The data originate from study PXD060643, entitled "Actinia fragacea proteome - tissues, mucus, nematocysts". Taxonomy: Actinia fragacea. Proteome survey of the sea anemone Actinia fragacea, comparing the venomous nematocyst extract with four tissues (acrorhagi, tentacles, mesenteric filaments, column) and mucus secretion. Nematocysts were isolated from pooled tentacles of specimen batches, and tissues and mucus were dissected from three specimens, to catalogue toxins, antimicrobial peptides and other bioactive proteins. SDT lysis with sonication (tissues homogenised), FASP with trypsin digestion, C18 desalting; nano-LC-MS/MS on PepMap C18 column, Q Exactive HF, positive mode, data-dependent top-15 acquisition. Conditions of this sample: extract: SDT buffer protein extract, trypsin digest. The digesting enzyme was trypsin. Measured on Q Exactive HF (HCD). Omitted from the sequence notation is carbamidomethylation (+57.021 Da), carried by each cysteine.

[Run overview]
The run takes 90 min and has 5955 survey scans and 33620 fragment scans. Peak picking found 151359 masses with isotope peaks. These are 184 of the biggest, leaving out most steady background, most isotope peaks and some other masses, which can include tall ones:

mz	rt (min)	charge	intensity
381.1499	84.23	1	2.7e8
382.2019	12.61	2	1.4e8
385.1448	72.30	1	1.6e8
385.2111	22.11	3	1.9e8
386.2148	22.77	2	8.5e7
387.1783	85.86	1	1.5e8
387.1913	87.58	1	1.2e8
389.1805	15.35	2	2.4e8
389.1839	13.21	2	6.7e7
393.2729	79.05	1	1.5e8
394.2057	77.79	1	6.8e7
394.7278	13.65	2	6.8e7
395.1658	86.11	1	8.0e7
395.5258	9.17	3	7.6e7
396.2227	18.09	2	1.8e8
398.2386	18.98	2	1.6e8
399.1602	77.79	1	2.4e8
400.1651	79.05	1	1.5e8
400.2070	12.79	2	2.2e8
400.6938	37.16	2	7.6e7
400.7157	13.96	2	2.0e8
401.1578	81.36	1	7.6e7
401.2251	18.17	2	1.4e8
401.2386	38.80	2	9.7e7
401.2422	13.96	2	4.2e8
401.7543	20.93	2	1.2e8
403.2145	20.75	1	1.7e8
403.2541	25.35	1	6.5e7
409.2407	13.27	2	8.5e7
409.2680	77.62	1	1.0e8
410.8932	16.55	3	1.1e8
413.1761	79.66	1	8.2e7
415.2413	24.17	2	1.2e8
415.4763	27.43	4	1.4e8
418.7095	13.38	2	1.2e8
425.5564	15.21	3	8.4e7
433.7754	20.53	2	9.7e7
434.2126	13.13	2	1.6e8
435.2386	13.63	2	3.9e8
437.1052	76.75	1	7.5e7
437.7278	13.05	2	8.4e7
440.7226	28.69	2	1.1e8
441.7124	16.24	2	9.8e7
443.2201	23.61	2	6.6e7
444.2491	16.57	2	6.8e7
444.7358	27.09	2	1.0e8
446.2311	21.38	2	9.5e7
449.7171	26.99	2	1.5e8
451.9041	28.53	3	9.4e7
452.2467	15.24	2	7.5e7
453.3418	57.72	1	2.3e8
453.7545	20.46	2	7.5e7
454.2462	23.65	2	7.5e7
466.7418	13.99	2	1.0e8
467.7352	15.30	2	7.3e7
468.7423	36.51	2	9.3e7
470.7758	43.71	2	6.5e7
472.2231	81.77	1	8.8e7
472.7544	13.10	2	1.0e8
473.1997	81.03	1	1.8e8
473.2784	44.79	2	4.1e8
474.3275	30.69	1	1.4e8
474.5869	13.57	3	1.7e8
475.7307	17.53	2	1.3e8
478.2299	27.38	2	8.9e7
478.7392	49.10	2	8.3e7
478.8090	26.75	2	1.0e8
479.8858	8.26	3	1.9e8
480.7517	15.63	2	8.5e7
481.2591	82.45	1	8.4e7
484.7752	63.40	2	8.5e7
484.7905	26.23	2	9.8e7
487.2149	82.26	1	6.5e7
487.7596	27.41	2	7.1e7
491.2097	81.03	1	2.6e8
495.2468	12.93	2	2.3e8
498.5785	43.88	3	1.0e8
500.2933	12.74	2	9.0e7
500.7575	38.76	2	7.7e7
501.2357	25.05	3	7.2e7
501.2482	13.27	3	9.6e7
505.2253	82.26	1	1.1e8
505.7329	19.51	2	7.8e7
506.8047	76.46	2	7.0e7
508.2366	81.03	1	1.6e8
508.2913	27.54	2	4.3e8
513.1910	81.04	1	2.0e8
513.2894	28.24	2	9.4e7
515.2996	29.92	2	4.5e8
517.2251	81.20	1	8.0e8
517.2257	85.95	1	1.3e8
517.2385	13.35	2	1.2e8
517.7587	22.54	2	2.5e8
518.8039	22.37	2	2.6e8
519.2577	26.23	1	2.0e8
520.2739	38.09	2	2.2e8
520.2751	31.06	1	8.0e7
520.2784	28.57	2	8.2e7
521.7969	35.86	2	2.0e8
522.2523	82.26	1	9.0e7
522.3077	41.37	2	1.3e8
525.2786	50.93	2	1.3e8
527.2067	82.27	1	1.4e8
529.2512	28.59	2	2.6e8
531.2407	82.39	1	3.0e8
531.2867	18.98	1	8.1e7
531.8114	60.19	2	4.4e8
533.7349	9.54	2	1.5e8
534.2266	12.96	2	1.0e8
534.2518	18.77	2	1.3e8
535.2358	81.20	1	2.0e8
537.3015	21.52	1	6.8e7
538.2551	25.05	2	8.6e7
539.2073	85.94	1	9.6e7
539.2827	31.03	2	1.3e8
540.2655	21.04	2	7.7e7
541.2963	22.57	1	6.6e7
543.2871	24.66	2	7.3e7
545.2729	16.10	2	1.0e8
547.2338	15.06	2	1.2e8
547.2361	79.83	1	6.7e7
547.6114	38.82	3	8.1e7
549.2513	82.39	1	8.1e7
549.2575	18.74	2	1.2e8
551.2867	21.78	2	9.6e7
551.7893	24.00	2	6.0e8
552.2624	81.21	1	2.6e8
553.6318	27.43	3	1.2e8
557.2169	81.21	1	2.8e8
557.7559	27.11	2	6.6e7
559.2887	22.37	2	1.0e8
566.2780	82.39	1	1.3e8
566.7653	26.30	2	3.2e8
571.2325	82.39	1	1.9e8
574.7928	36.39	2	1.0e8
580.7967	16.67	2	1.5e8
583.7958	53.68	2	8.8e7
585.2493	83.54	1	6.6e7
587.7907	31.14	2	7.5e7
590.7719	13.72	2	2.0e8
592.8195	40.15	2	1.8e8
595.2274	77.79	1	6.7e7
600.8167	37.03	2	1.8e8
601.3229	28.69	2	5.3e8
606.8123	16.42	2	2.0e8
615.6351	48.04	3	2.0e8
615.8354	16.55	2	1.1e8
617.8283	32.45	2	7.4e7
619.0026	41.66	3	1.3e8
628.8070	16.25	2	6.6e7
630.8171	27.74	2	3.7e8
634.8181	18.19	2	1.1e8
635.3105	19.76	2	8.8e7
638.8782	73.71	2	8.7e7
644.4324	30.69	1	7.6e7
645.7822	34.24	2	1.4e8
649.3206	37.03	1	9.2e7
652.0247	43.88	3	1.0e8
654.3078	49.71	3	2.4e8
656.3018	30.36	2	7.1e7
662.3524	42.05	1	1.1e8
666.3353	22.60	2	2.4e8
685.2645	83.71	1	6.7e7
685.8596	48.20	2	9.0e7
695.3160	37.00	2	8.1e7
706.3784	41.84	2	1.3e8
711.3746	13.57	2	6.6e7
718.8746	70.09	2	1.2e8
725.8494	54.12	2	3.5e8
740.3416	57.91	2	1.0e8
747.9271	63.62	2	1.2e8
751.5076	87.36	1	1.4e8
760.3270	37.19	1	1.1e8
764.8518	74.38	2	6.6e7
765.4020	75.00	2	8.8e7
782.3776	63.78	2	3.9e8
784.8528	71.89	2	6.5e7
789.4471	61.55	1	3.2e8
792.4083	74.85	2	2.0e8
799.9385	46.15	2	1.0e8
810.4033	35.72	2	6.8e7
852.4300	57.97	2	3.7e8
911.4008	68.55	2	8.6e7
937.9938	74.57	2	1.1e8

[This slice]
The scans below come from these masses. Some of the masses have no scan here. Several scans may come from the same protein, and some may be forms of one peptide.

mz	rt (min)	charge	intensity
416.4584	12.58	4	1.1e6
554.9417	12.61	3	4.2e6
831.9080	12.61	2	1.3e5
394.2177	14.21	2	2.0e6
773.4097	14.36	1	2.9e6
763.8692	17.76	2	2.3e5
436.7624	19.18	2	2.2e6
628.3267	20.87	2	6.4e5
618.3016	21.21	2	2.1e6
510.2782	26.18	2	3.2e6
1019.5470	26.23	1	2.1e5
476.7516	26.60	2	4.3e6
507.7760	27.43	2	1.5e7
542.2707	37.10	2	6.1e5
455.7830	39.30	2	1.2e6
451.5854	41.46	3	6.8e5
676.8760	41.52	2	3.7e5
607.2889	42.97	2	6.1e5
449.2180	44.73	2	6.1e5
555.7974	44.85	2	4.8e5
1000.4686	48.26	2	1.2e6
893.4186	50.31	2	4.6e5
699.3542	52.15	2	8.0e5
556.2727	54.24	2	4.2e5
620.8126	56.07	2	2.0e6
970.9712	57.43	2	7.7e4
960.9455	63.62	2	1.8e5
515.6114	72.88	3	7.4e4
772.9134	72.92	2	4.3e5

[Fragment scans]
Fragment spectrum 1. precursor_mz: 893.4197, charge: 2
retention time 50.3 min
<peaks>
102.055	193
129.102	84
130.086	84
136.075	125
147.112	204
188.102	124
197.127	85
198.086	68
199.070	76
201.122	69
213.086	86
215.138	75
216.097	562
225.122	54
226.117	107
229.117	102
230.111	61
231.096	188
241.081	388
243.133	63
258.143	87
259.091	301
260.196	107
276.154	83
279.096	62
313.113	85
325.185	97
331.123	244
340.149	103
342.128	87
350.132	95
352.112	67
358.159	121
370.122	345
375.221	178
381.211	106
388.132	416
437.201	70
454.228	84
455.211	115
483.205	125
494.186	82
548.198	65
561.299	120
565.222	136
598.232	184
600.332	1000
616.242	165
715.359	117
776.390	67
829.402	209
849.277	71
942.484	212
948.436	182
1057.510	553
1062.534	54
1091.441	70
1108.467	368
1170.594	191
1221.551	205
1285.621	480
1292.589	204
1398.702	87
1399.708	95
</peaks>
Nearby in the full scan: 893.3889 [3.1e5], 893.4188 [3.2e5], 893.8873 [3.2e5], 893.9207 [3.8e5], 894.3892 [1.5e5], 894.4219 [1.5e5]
Fragment annotation: 600.33 [y5], 1057.51 [y9], 1285.62 [y11], 388.13 [b3], 241.08 [b2-H2O], 370.12 [b3-H2O], 259.09 [b2], 942.48 [y8], 829.40 [y7], 147.11 [y1], 102.06 [a1], 1170.59 [y10], 231.10 [a2], 598.23 [b5-H2O], 375.22 [y3], 616.24 [b5], 483.21 [b4-H2O], 358.16 [internal EID], 715.36 [y6], 226.12 [internal PQ], 340.15 [internal EID-H2O], 229.12 [internal ID], 325.19 [internal PQV], 1399.71 [y12 13C], 1398.70 [y12], 258.14 [y2-H2O], 213.09 [internal DP], 454.23 [internal PQVE], 129.10 [y1-H2O], 130.09 [y1-NH3], 276.15 [y2], 215.14 [internal EI-CO], 201.12 [internal ID-CO], 243.13 [internal EI], 225.12 [internal EI-H2O]
Proposed sequence: EEEIDIDLNDPQVEK
Estimated confidence: near certain, 99%
Not ruled out: none close

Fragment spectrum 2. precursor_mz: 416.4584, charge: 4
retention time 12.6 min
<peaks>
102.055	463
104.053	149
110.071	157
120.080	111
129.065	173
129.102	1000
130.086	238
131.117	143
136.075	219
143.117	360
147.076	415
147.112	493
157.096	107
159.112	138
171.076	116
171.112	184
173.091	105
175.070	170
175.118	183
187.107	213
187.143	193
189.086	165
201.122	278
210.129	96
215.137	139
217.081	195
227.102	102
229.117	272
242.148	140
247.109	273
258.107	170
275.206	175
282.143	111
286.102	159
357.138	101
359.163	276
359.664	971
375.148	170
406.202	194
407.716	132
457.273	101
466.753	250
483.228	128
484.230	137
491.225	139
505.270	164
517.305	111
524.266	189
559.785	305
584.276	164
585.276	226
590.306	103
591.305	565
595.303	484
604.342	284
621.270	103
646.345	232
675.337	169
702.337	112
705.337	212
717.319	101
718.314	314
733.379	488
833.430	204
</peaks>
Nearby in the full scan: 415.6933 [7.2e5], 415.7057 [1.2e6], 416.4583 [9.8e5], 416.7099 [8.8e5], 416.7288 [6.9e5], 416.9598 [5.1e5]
Fragment annotation: 129.10 [y1-H2O], 147.11 [y1], 595.30 [y11++], 102.06 [Imm-E], 147.08 [a2], 559.79 [y10++], 466.75 [y8++], 130.09 [y1-NH3], 705.34 [y6], 833.43 [y7], 524.27 [y9++], 275.21 [y2], 258.11 [internal AAD], 175.07 [b2], 375.15 [b4], 286.10 [b3-H2O], 242.15 [internal AVA], 590.31 [y5], 357.14 [b4-H2O]
Proposed sequence: SSEAVAADVKDEGEKK
Estimated confidence: near certain, 99%
Not ruled out: none close

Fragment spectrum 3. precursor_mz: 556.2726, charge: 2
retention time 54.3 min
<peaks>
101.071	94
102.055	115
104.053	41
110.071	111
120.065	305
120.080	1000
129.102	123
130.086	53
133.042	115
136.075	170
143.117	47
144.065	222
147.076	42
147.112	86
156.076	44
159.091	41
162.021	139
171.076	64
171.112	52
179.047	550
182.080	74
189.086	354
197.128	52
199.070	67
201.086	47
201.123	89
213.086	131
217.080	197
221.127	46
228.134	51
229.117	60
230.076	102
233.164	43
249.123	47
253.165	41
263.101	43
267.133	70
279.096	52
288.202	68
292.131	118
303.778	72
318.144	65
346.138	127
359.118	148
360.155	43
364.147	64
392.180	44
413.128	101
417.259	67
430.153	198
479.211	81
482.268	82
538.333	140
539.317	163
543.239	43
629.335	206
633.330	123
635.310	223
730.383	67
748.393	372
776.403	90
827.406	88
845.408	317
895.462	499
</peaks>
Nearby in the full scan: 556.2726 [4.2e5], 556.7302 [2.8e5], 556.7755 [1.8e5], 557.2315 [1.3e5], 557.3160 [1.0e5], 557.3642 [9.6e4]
Fragment annotation: 120.08 [Imm-F], 895.46 [y7], 748.39 [y6], 189.09 [a2], 845.41 [b7], 120.07 [y1], 635.31 [y5], 217.08 [b2], 213.09 [internal PD], 346.14 [b3-H2O], 633.33 [b5], 102.06 [y1-H2O], 827.41 [b7-H2O], 482.27 [internal LRPD], 479.21 [y4], 267.13 [y2], 199.07 [b2-H2O], 417.26 [internal FLR], 730.38 [b6], 364.15 [b3], 249.12 [y2-H2O], 263.10 [internal DF], 360.16 [internal PDF]
Proposed sequence: DTFLRPDFT
Estimated confidence: near certain, 99%
Not ruled out: none close

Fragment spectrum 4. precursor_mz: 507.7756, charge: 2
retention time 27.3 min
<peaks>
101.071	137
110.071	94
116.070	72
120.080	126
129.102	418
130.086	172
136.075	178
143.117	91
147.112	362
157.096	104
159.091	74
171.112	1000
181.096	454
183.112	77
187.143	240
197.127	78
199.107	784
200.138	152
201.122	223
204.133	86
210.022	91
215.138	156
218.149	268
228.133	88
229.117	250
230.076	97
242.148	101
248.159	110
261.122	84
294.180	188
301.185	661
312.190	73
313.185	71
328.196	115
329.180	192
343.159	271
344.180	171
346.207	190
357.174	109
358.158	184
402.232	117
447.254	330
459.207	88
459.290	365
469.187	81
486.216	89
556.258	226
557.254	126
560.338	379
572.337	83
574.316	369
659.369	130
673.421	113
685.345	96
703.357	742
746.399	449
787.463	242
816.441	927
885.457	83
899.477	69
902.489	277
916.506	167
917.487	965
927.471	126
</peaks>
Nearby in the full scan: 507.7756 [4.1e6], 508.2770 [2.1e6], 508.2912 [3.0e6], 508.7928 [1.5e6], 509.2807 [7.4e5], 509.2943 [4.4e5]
Fragment annotation: 171.11 [a2], 917.49 [y8], 816.44 [y7], 199.11 [b2], 703.36 [y6], 181.10 [b2-H2O], 129.10 [y1-H2O], 574.32 [y5], 459.29 [y4], 147.11 [y1], 218.15 [y2], 229.12 [internal DL], 187.14 [internal TI-CO], 556.26 [b5], 201.12 [y2-NH3], 329.18 [y3-NH3], 346.21 [y3], 294.18 [b3-H2O], 358.16 [internal IED], 130.09 [y1-NH3], 344.18 [internal TIE], 215.14 [internal TI], 200.14 [y2-H2O], 101.07 [Imm-Q], 328.20 [y3-H2O], 357.17 [internal DLQ], 242.15 [internal LQ], 685.35 [y6-H2O], 486.22 [internal EDLQ], 459.21 [internal TIED], 197.13 [internal TI-H2O], 312.19 [b3], 313.19 [internal LQA], 899.48 [y8-H2O]
Proposed sequence: PTIEDLQAK
Estimated confidence: near certain, 99%
Not ruled out: none close

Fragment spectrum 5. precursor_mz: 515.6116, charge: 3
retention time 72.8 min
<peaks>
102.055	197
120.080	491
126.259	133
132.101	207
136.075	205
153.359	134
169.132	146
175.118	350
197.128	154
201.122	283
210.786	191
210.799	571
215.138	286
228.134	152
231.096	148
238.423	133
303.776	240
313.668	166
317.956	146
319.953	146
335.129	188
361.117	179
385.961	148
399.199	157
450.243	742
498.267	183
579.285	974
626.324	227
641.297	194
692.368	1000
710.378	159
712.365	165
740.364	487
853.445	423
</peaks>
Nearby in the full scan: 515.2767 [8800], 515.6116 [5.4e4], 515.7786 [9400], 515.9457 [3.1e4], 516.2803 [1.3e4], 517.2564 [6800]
Fragment annotation: 692.37 [y6], 579.29 [y5], 450.24 [y4], 120.08 [Imm-F], 740.36 [b7], 853.45 [b8], 175.12 [y1], 626.32 [b6], 102.06 [Imm-E], 641.30 [internal PPGFQN], 498.27 [b5], 399.20 [internal PPGF], 197.13 [b2], 228.13 [internal NI], 169.13 [a2]
Proposed sequence: VPPGFQNILEGFAR
Estimated confidence: near certain, 98%
Not ruled out: none close

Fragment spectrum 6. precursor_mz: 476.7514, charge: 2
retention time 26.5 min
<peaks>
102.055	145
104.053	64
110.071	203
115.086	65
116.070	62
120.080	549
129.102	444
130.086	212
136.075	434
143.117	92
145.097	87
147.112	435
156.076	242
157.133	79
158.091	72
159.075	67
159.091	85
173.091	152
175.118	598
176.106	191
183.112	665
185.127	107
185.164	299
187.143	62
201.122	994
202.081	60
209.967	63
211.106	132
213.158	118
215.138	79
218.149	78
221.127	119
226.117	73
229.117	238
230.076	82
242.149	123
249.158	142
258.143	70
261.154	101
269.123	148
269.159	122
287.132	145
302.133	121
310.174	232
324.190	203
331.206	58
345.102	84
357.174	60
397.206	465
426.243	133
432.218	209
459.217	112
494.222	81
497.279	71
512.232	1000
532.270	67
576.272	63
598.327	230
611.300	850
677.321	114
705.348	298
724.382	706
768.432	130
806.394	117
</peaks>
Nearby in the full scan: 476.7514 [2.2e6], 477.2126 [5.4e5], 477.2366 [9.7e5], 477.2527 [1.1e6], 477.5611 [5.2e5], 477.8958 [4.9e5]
Fragment annotation: 512.23 [y4], 201.12 [a2], 611.30 [y5], 724.38 [y6], 397.21 [y3], 129.10 [y1-H2O], 147.11 [y1], 136.08 [Imm-Y], 185.16 [internal VL-CO], 229.12 [b2], 310.17 [y2], 130.09 [y1-NH3], 324.19 [b3-H2O], 102.06 [a1], 211.11 [b2-H2O], 302.13 [internal VDS], 213.16 [internal VL], 806.39 [b7], 494.22 [y4-H2O]
Proposed sequence: EVLVDSYK
Estimated confidence: near certain, 99%
Not ruled out: none close

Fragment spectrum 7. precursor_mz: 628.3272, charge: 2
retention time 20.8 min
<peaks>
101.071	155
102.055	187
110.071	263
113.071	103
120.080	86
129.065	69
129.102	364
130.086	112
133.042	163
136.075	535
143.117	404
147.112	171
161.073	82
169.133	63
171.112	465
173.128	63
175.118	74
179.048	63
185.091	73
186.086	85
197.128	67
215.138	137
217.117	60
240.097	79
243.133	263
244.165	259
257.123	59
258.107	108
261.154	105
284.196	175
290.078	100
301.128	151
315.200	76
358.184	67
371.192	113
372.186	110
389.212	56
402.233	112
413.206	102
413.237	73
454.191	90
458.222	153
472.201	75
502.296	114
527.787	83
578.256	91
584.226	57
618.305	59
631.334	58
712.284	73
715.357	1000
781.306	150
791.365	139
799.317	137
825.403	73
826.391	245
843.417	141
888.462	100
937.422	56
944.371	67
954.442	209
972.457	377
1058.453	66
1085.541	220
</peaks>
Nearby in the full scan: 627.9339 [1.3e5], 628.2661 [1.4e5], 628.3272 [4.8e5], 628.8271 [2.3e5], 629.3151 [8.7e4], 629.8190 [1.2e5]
Fragment annotation: 715.36 [y7], 171.11 [b2], 143.12 [a2], 972.46 [y9], 129.10 [y1-H2O], 243.13 [internal IE], 244.17 [y2], 826.39 [y8-NH3], 1085.54 [y10], 954.44 [y9-H2O], 102.06 [Imm-E], 284.20 [b3], 147.11 [y1], 101.07 [Imm-Q], 843.42 [y8], 215.14 [internal IE-CO], 371.19 [internal IEQ], 130.09 [y1-NH3], 402.23 [y4], 258.11 [internal EQ], 413.21 [y8-H2O++], 240.10 [internal EQ-H2O], 315.20 [y3], 472.20 [internal PSESA], 413.24 [b4], 825.40 [y8-H2O], 185.09 [internal PS], 358.18 [y7++], 618.31 [y6]
Proposed sequence: AVIEQPSESAPK
Estimated confidence: near certain, 99%
Not ruled out: none close

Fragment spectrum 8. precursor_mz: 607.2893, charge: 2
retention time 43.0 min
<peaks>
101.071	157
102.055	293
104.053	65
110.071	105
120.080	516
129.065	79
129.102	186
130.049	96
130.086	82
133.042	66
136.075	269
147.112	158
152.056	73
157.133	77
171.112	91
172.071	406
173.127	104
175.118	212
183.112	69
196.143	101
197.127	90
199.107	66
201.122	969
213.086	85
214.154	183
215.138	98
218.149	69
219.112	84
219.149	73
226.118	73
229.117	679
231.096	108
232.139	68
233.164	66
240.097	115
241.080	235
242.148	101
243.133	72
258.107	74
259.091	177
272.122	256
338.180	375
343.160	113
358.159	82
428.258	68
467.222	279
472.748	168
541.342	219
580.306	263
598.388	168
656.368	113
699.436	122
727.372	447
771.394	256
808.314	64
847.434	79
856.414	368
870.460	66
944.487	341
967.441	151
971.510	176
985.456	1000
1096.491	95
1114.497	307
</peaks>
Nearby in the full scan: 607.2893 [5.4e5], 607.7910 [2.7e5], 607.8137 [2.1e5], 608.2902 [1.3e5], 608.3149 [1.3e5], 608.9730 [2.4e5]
Fragment annotation: 985.46 [y7], 201.12 [a2], 229.12 [b2], 120.08 [Imm-F], 727.37 [y5], 338.18 [y2], 856.41 [y6], 1114.50 [y8], 102.06 [Imm-E], 467.22 [y3], 136.08 [Imm-Y], 580.31 [y4], 241.08 [internal EE-H2O], 175.12 [y1], 259.09 [internal EE], 967.44 [y7-H2O], 231.10 [internal EE-CO], 215.14 [internal LE-CO], 1096.49 [y8-H2O], 358.16 [b3], 243.13 [internal LE]
Proposed sequence: VEEEFLEYR
Estimated confidence: near certain, 99%
Not ruled out: none close

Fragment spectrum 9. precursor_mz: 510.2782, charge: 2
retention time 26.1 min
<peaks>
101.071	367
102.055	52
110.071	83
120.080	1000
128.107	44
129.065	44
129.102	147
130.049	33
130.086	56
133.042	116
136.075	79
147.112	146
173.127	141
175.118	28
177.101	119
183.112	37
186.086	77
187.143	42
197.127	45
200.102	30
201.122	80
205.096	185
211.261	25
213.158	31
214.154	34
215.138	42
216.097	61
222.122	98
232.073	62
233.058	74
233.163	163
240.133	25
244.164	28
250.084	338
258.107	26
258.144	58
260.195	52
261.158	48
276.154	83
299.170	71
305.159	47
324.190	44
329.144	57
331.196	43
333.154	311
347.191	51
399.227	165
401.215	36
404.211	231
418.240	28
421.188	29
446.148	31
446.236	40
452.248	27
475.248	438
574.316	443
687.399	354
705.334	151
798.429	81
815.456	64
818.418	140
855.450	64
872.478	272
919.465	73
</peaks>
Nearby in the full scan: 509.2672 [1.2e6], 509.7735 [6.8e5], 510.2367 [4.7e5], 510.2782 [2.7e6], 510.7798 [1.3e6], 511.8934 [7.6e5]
Fragment annotation: 120.08 [Imm-F], 574.32 [y6], 475.25 [y5], 101.07 [Imm-Q], 687.40 [y7], 333.15 [b3], 872.48 [y9], 404.21 [y4], 205.10 [b2], 399.23 [y8-H2O++], 129.10 [y1-H2O], 147.11 [y1], 177.10 [a2], 276.15 [y2], 798.43 [y8-NH3], 186.09 [internal GQ], 299.17 [internal GQL], 855.45 [y9-NH3], 815.46 [y8], 258.14 [y2-H2O], 329.14 [internal AGAE], 130.09 [y1-NH3], 102.06 [Imm-E], 347.19 [y3], 305.16 [a3], 129.07 [internal AG], 446.24 [b4], 213.16 [internal LV], 200.10 [internal AGA], 418.24 [a4], 258.11 [internal GAE]
Proposed sequence: FGQLVAGAEK
Estimated confidence: near certain, 99%
Not ruled out: none close

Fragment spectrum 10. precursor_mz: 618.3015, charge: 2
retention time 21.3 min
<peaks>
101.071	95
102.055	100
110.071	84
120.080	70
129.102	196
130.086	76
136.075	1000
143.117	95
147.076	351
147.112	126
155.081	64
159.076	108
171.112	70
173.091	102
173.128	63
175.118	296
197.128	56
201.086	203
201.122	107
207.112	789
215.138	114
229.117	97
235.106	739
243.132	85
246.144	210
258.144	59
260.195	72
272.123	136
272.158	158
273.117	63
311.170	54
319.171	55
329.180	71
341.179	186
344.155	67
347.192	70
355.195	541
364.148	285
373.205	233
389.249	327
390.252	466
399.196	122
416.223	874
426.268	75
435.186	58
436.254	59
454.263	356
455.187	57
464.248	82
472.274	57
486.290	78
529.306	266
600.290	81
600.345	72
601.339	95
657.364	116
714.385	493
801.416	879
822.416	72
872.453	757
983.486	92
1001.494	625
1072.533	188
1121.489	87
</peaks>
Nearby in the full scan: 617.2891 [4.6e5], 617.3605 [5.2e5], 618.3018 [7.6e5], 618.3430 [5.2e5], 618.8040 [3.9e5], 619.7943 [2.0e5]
Fragment annotation: 136.08 [Imm-Y], 801.42 [y8], 416.22 [y4], 207.11 [a2], 872.45 [y9], 235.11 [b2], 1001.49 [y10], 355.20 [internal IPGS], 714.39 [y7], 175.12 [y1], 364.15 [b3], 529.31 [y5], 201.09 [internal AE], 1072.53 [y11], 272.12 [internal AEA], 399.20 [y4-NH3], 657.36 [y6], 159.08 [internal AS], 173.09 [internal AE-CO], 102.06 [Imm-E], 101.07 [Imm-Q], 983.49 [y10-H2O], 344.16 [internal ASGQ], 155.08 [internal PG], 273.12 [internal SGQ], 435.19 [b4], 319.17 [y3]
Proposed sequence: YAEASGQIPGSR
Estimated confidence: near certain, 99%
Not ruled out: none close

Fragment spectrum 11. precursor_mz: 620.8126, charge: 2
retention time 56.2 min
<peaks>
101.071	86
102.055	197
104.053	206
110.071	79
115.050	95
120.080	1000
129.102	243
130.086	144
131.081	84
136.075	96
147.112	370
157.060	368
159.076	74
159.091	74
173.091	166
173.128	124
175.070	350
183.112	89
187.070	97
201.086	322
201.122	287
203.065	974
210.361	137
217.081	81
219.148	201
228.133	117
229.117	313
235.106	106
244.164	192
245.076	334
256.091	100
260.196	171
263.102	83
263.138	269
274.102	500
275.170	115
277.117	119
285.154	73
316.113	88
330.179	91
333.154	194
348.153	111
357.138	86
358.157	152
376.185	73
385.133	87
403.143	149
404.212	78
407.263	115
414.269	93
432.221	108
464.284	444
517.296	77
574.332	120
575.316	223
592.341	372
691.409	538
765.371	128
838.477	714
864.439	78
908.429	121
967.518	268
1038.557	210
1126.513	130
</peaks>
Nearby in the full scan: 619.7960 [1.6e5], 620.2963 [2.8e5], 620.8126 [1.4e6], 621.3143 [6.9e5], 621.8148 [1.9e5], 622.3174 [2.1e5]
Fragment annotation: 120.08 [Imm-F], 203.07 [b2], 838.48 [y7], 691.41 [y6], 274.10 [b3], 464.28 [y4], 592.34 [y5], 147.11 [y1], 175.07 [a2], 201.09 [internal AE], 967.52 [y8], 129.10 [y1-H2O], 575.32 [y5-NH3], 1038.56 [y9], 102.06 [Imm-E], 333.15 [internal QGF], 260.20 [y2], 173.09 [internal AE-CO], 403.14 [b4], 130.09 [y1-NH3], 277.12 [internal EF], 228.13 [internal VQ], 407.26 [y3], 348.15 [internal AEF], 432.22 [internal FVQG], 256.09 [b3-H2O], 187.07 [internal DA], 316.11 [internal DAE], 385.13 [b4-H2O], 101.07 [Imm-Q], 159.08 [internal DA-CO], 376.19 [internal EFV], 285.15 [internal VQG]
Proposed sequence: SDAEFVQGFLK
Estimated confidence: near certain, 99%
Not ruled out: none close
Another precursor seems to contribute: LSMDEFIEGAK, 2+, precursor 620.30. Ions: 201.12 [b2], 275.17 [y3], 404.21 [y4], 517.30 [y5], 908.43 [y8]

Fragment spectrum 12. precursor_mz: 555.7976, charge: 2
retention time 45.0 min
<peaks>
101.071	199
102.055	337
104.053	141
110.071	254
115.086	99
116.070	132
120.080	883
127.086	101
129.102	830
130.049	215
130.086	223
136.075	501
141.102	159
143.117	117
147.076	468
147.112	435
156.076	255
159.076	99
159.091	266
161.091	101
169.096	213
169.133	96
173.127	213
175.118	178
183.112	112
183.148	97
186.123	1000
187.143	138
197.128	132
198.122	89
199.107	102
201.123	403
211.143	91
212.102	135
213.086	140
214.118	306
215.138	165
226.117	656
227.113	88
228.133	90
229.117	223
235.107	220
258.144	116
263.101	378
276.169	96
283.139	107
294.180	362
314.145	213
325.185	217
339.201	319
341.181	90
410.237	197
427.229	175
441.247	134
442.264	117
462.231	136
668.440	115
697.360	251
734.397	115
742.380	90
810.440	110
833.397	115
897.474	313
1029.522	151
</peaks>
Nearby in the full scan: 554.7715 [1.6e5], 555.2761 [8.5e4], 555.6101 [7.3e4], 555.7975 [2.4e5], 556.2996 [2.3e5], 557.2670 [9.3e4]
Fragment annotation: 186.12 [a2], 897.47 [y9], 214.12 [b2], 156.08 [y1], 110.07 [Imm-H], 697.36 [y7], 314.15 [y3], 427.23 [y4], 258.14 [internal SLG], 810.44 [y8], 283.14 [b3-H2O], 227.11 [y2]
Proposed sequence: NVSLGNVLSAH
Estimated confidence: near certain, 99%
Not ruled out: none close

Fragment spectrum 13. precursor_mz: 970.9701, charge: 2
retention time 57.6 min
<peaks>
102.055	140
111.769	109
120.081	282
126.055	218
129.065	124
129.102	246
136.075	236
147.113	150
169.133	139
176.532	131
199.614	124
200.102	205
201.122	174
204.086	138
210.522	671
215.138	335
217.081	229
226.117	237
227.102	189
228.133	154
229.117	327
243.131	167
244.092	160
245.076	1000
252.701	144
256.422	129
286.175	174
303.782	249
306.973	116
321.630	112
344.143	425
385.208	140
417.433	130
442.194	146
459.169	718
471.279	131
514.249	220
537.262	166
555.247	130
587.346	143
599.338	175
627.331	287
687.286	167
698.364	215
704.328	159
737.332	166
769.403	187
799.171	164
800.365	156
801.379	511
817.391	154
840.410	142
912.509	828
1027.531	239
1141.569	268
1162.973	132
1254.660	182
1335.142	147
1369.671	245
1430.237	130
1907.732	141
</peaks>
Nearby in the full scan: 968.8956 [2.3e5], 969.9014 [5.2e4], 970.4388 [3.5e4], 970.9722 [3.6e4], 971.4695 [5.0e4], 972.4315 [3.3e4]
Fragment annotation: 245.08 [b2], 912.51 [y9], 459.17 [b4], 344.14 [b3], 1141.57 [y11], 129.10 [y1-H2O], 1369.67 [y13], 1027.53 [y10], 217.08 [a2], 200.10 [internal GAA], 1254.66 [y12], 687.29 [b6], 800.37 [b7], 147.11 [y1], 587.35 [y6], 840.41 [y16-NH3++], 102.06 [Imm-E]
Proposed sequence: DEVDIDLNDPEVQGAALK
Estimated confidence: near certain, 99%
Not ruled out: none close

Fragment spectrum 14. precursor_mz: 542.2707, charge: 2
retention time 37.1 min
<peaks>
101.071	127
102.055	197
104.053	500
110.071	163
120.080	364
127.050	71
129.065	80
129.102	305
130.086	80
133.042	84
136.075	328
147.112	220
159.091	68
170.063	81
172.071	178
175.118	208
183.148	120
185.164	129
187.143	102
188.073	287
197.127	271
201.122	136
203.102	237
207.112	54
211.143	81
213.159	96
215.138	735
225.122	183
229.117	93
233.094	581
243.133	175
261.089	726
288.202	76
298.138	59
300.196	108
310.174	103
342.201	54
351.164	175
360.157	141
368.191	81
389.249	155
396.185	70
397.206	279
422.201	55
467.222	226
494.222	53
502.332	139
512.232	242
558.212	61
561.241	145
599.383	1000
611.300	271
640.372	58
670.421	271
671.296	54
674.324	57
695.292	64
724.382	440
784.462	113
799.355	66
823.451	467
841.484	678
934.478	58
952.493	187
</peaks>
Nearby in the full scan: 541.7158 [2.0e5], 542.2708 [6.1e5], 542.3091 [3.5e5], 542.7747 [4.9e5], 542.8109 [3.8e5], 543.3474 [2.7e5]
Against scan 6, this peptide measures about 131.04 Da heavier. The peaks in common include that scan's y1, y2, y3, y4, y5 and y6. Shifted by that mass: that scan's b2 to 360.16 (b3 here).
Fragment annotation: 261.09 [b2], 233.09 [a2], 104.05 [Imm-M], 823.45 [y7], 724.38 [y6], 136.08 [Imm-Y], 129.10 [y1-H2O], 397.21 [y3], 611.30 [y5], 512.23 [y4], 147.11 [y1], 102.06 [Imm-E], 952.49 [y8], 360.16 [b3], 310.17 [y2], 130.09 [y1-NH3], 934.48 [y8-H2O], 342.20 [internal EVL], 494.22 [y4-H2O]
Proposed sequence: MEVLVDSYK
Estimated confidence: near certain, 99%
Not ruled out: none close
Another precursor seems to contribute: ELGNAPLTIR, 2+, precursor 542.31. Ions: 175.12 [y1], 243.13 [b2], 288.20 [y2], 389.25 [y3], 502.33 [y4], 599.38 [y5], 670.42 [y6], 784.46 [y7], 841.48 [y8]

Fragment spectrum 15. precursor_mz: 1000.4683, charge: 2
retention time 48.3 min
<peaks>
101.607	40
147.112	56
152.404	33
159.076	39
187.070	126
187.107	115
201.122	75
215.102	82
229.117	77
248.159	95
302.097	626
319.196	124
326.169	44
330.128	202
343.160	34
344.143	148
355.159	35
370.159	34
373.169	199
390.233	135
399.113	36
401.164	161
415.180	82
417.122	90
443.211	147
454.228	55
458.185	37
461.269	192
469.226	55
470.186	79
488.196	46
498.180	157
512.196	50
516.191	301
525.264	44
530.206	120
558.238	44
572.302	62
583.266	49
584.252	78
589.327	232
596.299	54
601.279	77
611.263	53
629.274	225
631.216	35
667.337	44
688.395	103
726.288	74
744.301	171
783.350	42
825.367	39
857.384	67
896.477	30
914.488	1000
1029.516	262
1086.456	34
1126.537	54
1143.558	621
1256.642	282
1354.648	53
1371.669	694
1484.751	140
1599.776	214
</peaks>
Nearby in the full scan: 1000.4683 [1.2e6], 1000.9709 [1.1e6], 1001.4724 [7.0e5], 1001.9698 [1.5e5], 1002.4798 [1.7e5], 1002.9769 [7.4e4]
Fragment annotation: none made
Proposed sequence: unidentified

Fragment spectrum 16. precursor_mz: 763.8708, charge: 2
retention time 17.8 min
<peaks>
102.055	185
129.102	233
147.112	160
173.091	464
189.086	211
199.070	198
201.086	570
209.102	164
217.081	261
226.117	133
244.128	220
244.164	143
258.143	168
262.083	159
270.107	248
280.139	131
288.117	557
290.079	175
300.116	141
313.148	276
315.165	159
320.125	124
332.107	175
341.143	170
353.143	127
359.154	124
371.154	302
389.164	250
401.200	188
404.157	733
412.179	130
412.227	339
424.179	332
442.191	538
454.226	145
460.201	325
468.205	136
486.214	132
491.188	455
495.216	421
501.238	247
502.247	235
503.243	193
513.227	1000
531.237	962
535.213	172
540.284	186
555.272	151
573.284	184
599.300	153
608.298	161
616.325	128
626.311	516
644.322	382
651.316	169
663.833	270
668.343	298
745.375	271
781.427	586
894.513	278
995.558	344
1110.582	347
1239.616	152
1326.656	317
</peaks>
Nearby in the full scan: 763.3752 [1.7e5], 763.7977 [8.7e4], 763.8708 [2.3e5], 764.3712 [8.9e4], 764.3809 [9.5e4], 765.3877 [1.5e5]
Fragment annotation: 781.43 [y6], 201.09 [b2], 288.12 [b3], 173.09 [a2], 1110.58 [y9], 995.56 [y8], 412.23 [y3], 1326.66 [y11], 668.34 [y5], 894.51 [y7], 663.83 [y11++], 270.11 [b3-H2O], 129.10 [y1-H2O], 540.28 [y4], 102.06 [Imm-E], 332.11 [internal SED], 651.32 [y5-NH3], 258.14 [y2-NH3], 147.11 [y1], 1239.62 [y10]
Proposed sequence: AESEDTLLQQHQK
Estimated confidence: near certain, 99%
Not ruled out: none close

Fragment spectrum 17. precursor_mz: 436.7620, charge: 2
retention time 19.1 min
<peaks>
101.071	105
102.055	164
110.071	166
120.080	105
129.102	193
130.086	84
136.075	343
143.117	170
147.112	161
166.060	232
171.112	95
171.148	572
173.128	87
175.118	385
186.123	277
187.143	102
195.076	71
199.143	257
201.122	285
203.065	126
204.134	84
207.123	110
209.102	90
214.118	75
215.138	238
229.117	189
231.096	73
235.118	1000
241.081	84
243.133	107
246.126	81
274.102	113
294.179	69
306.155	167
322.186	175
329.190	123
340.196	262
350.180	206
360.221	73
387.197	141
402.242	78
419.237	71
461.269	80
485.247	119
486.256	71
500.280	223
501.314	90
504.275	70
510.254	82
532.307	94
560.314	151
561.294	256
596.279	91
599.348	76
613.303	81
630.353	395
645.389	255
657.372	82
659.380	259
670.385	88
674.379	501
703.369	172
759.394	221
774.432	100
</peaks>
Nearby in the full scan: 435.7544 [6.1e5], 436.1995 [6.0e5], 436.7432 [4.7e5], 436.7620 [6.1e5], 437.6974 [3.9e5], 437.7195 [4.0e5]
Fragment annotation: 171.15 [a2], 674.38 [y8], 186.12 [y2-H2O], 199.14 [b2], 561.29 [y7], 129.10 [y1-H2O], 147.11 [y1], 204.13 [y2], 130.09 [y1-NH3], 360.22 [y4], 504.28 [y6]
Proposed sequence: VVLGSGGVGK
Estimated confidence: near certain, 99%
Not ruled out: none close

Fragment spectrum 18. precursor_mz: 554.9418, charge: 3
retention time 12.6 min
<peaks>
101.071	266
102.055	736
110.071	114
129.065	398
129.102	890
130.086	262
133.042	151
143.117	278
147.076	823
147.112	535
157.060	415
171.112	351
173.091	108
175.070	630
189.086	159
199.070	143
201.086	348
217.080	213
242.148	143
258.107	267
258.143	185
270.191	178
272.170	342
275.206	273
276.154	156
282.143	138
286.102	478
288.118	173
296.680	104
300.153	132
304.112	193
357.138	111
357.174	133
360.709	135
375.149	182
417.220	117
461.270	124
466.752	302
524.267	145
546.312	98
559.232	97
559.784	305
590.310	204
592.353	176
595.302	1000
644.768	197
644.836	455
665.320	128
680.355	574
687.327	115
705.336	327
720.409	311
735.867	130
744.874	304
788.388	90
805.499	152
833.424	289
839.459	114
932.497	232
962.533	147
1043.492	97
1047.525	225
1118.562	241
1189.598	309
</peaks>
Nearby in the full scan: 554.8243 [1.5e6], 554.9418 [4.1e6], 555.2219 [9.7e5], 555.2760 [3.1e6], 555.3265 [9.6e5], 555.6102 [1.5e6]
Same neutral mass as scan 2, in a different charge state and at about the same time. Shared peaks include that scan's y2, y5, y6, y7, y8++, y9++, y10++ and y11++.
Fragment annotation: 595.30 [y11++], 129.10 [y1-H2O], 147.08 [a2], 102.06 [Imm-E], 175.07 [b2], 680.36 [y13++], 147.11 [y1], 286.10 [b3-H2O], 644.84 [y12++], 157.06 [b2-H2O], 171.11 [internal AV], 201.09 [internal EA], 705.34 [y6], 1189.60 [y11], 559.78 [y10++], 744.87 [y14++], 466.75 [y8++], 833.42 [y7], 143.12 [internal AV-CO], 275.21 [y2], 258.11 [internal AAD], 130.09 [y1-NH3], 1118.56 [y10], 932.50 [y8], 1047.53 [y9], 217.08 [internal SE], 590.31 [y5], 304.11 [b3], 258.14 [internal EK], 375.15 [b4], 288.12 [internal SEA], 189.09 [internal SE-CO], 524.27 [y9++], 199.07 [internal SE-H2O], 242.15 [internal AVA], 282.14 [internal EAV-H2O], 357.17 [internal VAAD], 300.15 [internal EAV], 735.87 [y14-H2O++], 461.27 [y4], 417.22 [y7++], 687.33 [y6-H2O], 357.14 [b4-H2O], 173.09 [internal EA-CO], 788.39 [y15++]
Proposed sequence: SSEAVAADVKDEGEKK
Estimated confidence: near certain, 99%
Not ruled out: none close
Another precursor seems to contribute: RLPPQQIEK, 2+, precursor 554.82. Ions: 270.19 [b2], 276.15 [y2], 592.35 [b5], 720.41 [b6], 839.46 [y7], 962.53 [b8]

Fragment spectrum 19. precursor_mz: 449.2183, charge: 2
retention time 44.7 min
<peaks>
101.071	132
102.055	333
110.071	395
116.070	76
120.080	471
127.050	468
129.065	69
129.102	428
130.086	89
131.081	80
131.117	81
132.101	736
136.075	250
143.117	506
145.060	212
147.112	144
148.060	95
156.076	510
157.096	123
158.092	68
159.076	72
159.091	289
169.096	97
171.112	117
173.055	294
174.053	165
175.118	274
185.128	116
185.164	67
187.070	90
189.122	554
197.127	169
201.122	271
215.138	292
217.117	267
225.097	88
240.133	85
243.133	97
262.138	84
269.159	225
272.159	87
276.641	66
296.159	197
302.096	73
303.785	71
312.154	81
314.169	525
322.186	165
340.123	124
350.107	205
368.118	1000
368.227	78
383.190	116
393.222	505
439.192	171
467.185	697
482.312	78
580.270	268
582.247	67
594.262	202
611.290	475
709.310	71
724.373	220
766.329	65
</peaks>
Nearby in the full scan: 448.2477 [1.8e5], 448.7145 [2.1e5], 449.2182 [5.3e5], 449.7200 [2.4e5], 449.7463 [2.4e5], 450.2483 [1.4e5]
Fragment annotation: 368.12 [b3], 132.10 [y1], 467.19 [b4], 189.12 [y2], 110.07 [Imm-H], 102.06 [Imm-E], 580.27 [b5], 350.11 [b3-H2O], 439.19 [a4], 340.12 [a3], 171.11 [y2-H2O], 709.31 [b6], 766.33 [b7]
Proposed sequence: DDHVLEGL
Estimated confidence: near certain, 98%
Not ruled out: none close

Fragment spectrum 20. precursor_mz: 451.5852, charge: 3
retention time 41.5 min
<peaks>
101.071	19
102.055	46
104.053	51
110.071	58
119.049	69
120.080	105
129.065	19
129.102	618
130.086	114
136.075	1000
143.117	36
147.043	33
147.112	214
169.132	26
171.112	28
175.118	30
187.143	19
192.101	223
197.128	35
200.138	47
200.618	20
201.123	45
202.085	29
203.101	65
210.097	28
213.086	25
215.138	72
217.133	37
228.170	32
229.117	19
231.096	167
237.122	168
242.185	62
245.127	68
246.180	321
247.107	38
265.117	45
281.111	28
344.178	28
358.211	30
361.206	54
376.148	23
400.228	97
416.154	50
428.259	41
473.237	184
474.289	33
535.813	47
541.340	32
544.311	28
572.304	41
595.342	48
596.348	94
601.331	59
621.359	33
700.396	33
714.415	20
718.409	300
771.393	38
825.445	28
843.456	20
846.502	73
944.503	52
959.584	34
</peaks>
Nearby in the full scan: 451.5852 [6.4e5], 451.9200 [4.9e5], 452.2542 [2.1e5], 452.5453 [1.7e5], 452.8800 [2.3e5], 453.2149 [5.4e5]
Fragment annotation: 136.08 [Imm-Y], 129.10 [y1-H2O], 246.18 [y2], 718.41 [y6], 147.11 [y1], 473.24 [internal PFID], 237.12 [a2], 231.10 [internal TE], 130.09 [y1-NH3], 120.08 [Imm-F], 846.50 [y7], 245.13 [internal PF], 203.10 [internal TE-CO], 242.19 [internal IK], 361.21 [y3], 595.34 [y10++], 535.81 [y9-H2O++], 102.06 [Imm-E], 265.12 [b2], 201.12 [internal ID-CO], 572.30 [internal PFIDV], 247.11 [b2-H2O], 217.13 [internal PF-CO], 959.58 [y8], 700.40 [y6-H2O], 621.36 [y5], 474.29 [y4], 228.17 [y2-H2O], 358.21 [internal PFI], 344.18 [y3-NH3], 213.09 [internal TE-H2O], 376.15 [b3-H2O], 229.12 [internal ID]
Proposed sequence: YTEIKPFIDVK
Estimated confidence: near certain, 99%
Not ruled out: none close

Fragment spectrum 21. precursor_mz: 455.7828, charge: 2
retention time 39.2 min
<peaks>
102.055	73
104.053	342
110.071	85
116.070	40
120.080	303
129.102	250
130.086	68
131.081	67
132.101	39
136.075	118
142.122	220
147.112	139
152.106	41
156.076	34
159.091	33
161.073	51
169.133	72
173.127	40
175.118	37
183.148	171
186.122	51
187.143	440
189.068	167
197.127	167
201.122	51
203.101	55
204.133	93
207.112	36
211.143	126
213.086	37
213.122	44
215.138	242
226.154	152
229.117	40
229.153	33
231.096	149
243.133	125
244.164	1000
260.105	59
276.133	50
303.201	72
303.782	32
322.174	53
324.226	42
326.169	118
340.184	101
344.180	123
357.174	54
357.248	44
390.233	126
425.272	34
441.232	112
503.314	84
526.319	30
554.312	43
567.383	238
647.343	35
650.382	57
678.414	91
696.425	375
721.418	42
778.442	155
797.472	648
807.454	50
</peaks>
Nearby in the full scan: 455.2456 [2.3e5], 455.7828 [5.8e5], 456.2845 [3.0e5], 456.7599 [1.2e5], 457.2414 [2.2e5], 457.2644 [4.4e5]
Fragment annotation: 244.16 [y2], 797.47 [y7], 187.14 [a2], 696.43 [y6], 129.10 [y1-H2O], 215.14 [b2], 567.38 [y5], 183.15 [internal LP-CO], 197.13 [b2-H2O], 226.15 [y2-H2O], 231.10 [internal TE], 147.11 [y1], 390.23 [y7-H2O++], 211.14 [internal LP], 243.13 [internal EL], 344.18 [b3], 326.17 [b3-H2O], 441.23 [internal TELP], 340.18 [internal ELP], 678.41 [y6-H2O], 102.06 [Imm-E], 130.09 [y1-NH3], 203.10 [internal TE-CO], 322.17 [internal ELP-H2O], 357.25 [y3], 554.31 [b5], 324.23 [internal LPL], 213.09 [internal TE-H2O], 526.32 [a5]
Proposed sequence: ITELPLPK
Estimated confidence: near certain, 99%
Not ruled out: none close

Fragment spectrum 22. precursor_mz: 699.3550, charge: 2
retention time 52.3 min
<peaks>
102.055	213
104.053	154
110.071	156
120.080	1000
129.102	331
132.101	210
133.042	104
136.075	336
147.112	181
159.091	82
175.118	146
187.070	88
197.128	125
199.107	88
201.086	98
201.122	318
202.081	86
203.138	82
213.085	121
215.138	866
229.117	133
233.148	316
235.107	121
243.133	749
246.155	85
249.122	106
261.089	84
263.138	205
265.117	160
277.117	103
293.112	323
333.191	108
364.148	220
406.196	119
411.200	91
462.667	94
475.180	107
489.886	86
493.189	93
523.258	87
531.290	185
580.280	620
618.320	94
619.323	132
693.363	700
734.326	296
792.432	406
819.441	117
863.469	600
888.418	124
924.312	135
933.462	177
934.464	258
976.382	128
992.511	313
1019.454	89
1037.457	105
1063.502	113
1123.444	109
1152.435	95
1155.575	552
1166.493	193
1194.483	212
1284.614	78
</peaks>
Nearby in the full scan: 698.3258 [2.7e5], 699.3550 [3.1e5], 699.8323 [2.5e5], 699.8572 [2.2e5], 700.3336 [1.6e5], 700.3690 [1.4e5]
Fragment annotation: 120.08 [Imm-F], 215.14 [a2], 243.13 [b2], 693.36 [y6], 580.28 [y5], 863.47 [y8], 1155.58 [y10], 792.43 [y7], 136.08 [Imm-Y], 293.11 [internal EY], 992.51 [y9], 364.15 [internal YEA], 102.06 [Imm-E], 265.12 [internal EY-CO], 175.12 [y1], 235.11 [internal SF], 406.20 [b3], 201.09 [internal EA], 493.19 [internal EYEA], 523.26 [y4], 202.08 [internal NS], 1284.61 [y11]
Proposed sequence: IEYEAVIGNSFR
Estimated confidence: near certain, 99%
Not ruled out: none close

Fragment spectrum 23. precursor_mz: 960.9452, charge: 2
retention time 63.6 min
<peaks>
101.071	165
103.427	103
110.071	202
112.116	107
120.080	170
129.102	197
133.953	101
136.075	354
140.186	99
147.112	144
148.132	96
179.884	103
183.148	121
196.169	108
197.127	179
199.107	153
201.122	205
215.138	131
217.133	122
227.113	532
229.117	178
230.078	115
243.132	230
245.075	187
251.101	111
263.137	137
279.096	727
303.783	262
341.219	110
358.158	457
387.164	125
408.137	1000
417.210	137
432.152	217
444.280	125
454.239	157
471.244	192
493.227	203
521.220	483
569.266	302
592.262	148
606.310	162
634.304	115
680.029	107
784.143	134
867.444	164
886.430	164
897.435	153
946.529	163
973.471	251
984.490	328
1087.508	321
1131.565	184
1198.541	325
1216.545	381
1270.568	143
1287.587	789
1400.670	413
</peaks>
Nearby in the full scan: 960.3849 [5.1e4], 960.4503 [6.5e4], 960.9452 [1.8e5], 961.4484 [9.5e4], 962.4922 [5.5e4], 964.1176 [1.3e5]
Fragment annotation: 408.14 [b3], 1287.59 [y12], 279.10 [b2], 227.11 [y2], 521.22 [b4], 358.16 [internal DEL], 1400.67 [y13], 1216.55 [y11], 136.08 [Imm-Y], 1198.54 [y11-H2O], 1087.51 [y10], 569.27 [y5], 973.47 [y9], 243.13 [internal EL], 201.12 [internal LD-CO], 493.23 [a4], 110.07 [Imm-H], 471.24 [internal DELL], 245.08 [internal DE], 229.12 [internal LD], 120.08 [Imm-F], 101.07 [Imm-Q], 886.43 [y8], 606.31 [a5], 454.24 [y4], 1270.57 [y12-NH3], 215.14 [internal EL-CO], 634.30 [b5], 251.10 [a2]
Proposed sequence: YDELLAENSGFLDQVHA
Estimated confidence: near certain, 99%
Not ruled out: none close

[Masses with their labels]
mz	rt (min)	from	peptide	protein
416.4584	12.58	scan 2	SSEAVAADVKDEGEKK	Claspin-like (A0A6P8HR02)
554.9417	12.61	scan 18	SSEAVAADVKDEGEKK	Claspin-like (A0A6P8HR02)
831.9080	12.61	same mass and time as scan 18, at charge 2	SSEAVAADVKDEGEKK	Claspin-like (A0A6P8HR02)
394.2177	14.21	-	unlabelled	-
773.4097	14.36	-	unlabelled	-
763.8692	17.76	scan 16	AESEDTLLQQHQK	MICOS complex subunit MIC60 (A0A6P8J1K4)
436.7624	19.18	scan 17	VVLGSGGVGK	small monomeric GTPase (A0A6P8HVN5)
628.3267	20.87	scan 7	AVIEQPSESAPK	Claspin-like (A0A6P8HR02)
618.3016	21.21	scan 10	YAEASGQIPGSR	Plasminogen-like (A0A6P8ING9)
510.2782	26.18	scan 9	FGQLVAGAEK	Dipeptidyl peptidase 3 (A0A6P8IXL7)
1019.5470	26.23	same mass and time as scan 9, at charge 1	FGQLVAGAEK	Dipeptidyl peptidase 3 (A0A6P8IXL7)
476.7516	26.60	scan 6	EVLVDSYK	non-specific serine/threonine protein kinase (A0A6P8HHR5)
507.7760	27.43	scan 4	PTIEDLQAK	non-specific serine/threonine protein kinase (A0A6P8HHR5)
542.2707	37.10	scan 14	MEVLVDSYK	non-specific serine/threonine protein kinase (A0A6P8HHR5)
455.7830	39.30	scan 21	ITELPLPK	non-specific serine/threonine protein kinase (A0A6P8HHR5)
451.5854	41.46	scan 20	YTEIKPFIDVK	MICOS complex subunit MIC60 (A0A6P8J1K4)
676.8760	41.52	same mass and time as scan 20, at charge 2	YTEIKPFIDVK	MICOS complex subunit MIC60 (A0A6P8J1K4)
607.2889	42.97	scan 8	VEEEFLEYR	Dipeptidyl peptidase 3 (A0A6P8IXL7)
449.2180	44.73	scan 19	DDHVLEGL	Dipeptidyl peptidase 3 (A0A6P8IXL7)
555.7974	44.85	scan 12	NVSLGNVLSAH	Dipeptidyl peptidase 3 (A0A6P8IXL7)
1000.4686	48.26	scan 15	unlabelled	-
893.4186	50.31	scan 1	EEEIDIDLNDPQVEK	Claspin-like (A0A6P8HR02)
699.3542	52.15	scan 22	IEYEAVIGNSFR	Plasminogen-like (A0A6P8ING9)
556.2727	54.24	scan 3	DTFLRPDFT	Dipeptidyl peptidase 3 (A0A6P8IXL7)
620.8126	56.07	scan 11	SDAEFVQGFLK	Dipeptidyl peptidase 3 (A0A6P8IXL7)
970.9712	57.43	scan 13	DEVDIDLNDPEVQGAALK	Claspin-like (A0A6P8HR02)
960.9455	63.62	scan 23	YDELLAENSGFLDQVHA	Myosin-9-like (A0A6P8I228)
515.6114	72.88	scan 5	VPPGFQNILEGFAR	Claspin-like (A0A6P8HR02)
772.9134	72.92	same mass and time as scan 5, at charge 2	VPPGFQNILEGFAR	Claspin-like (A0A6P8HR02)

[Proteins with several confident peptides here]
- Scans 1, 2, 5, 7, 13 and 18: 5 peptides of Claspin-like (LOC116292010, A0A6P8HR02, Actinia tenebrosa). These scans cover residues 12-25, 154-171, 190-205 and 214-240 of its 465 residues.
- Scans 3, 8, 9, 11, 12 and 19: 6 peptides of Dipeptidyl peptidase 3 (LOC116306260, A0A6P8IXL7, Actinia tenebrosa). These scans cover residues 189-199, 356-365, 379-387, 419-429, 658-666 and 714-721 of its 731 residues.
- Scans 4, 6, 14 and 21: 4 peptides of non-specific serine/threonine protein kinase (LOC116292725, A0A6P8HHR5, Actinia tenebrosa). These scans cover residues 61-68, 287-295 and 300-308 of its 315 residues.
- Scans 10 and 22: 2 peptides of Plasminogen-like (LOC116303098, A0A6P8ING9, Actinia tenebrosa). These scans cover residues 101-112 and 178-189 of its 497 residues.
- Scans 16 and 20: 2 peptides of MICOS complex subunit MIC60 (LOC116307369, A0A6P8J1K4, Actinia tenebrosa). These scans cover residues 151-161 and 432-444 of its 823 residues.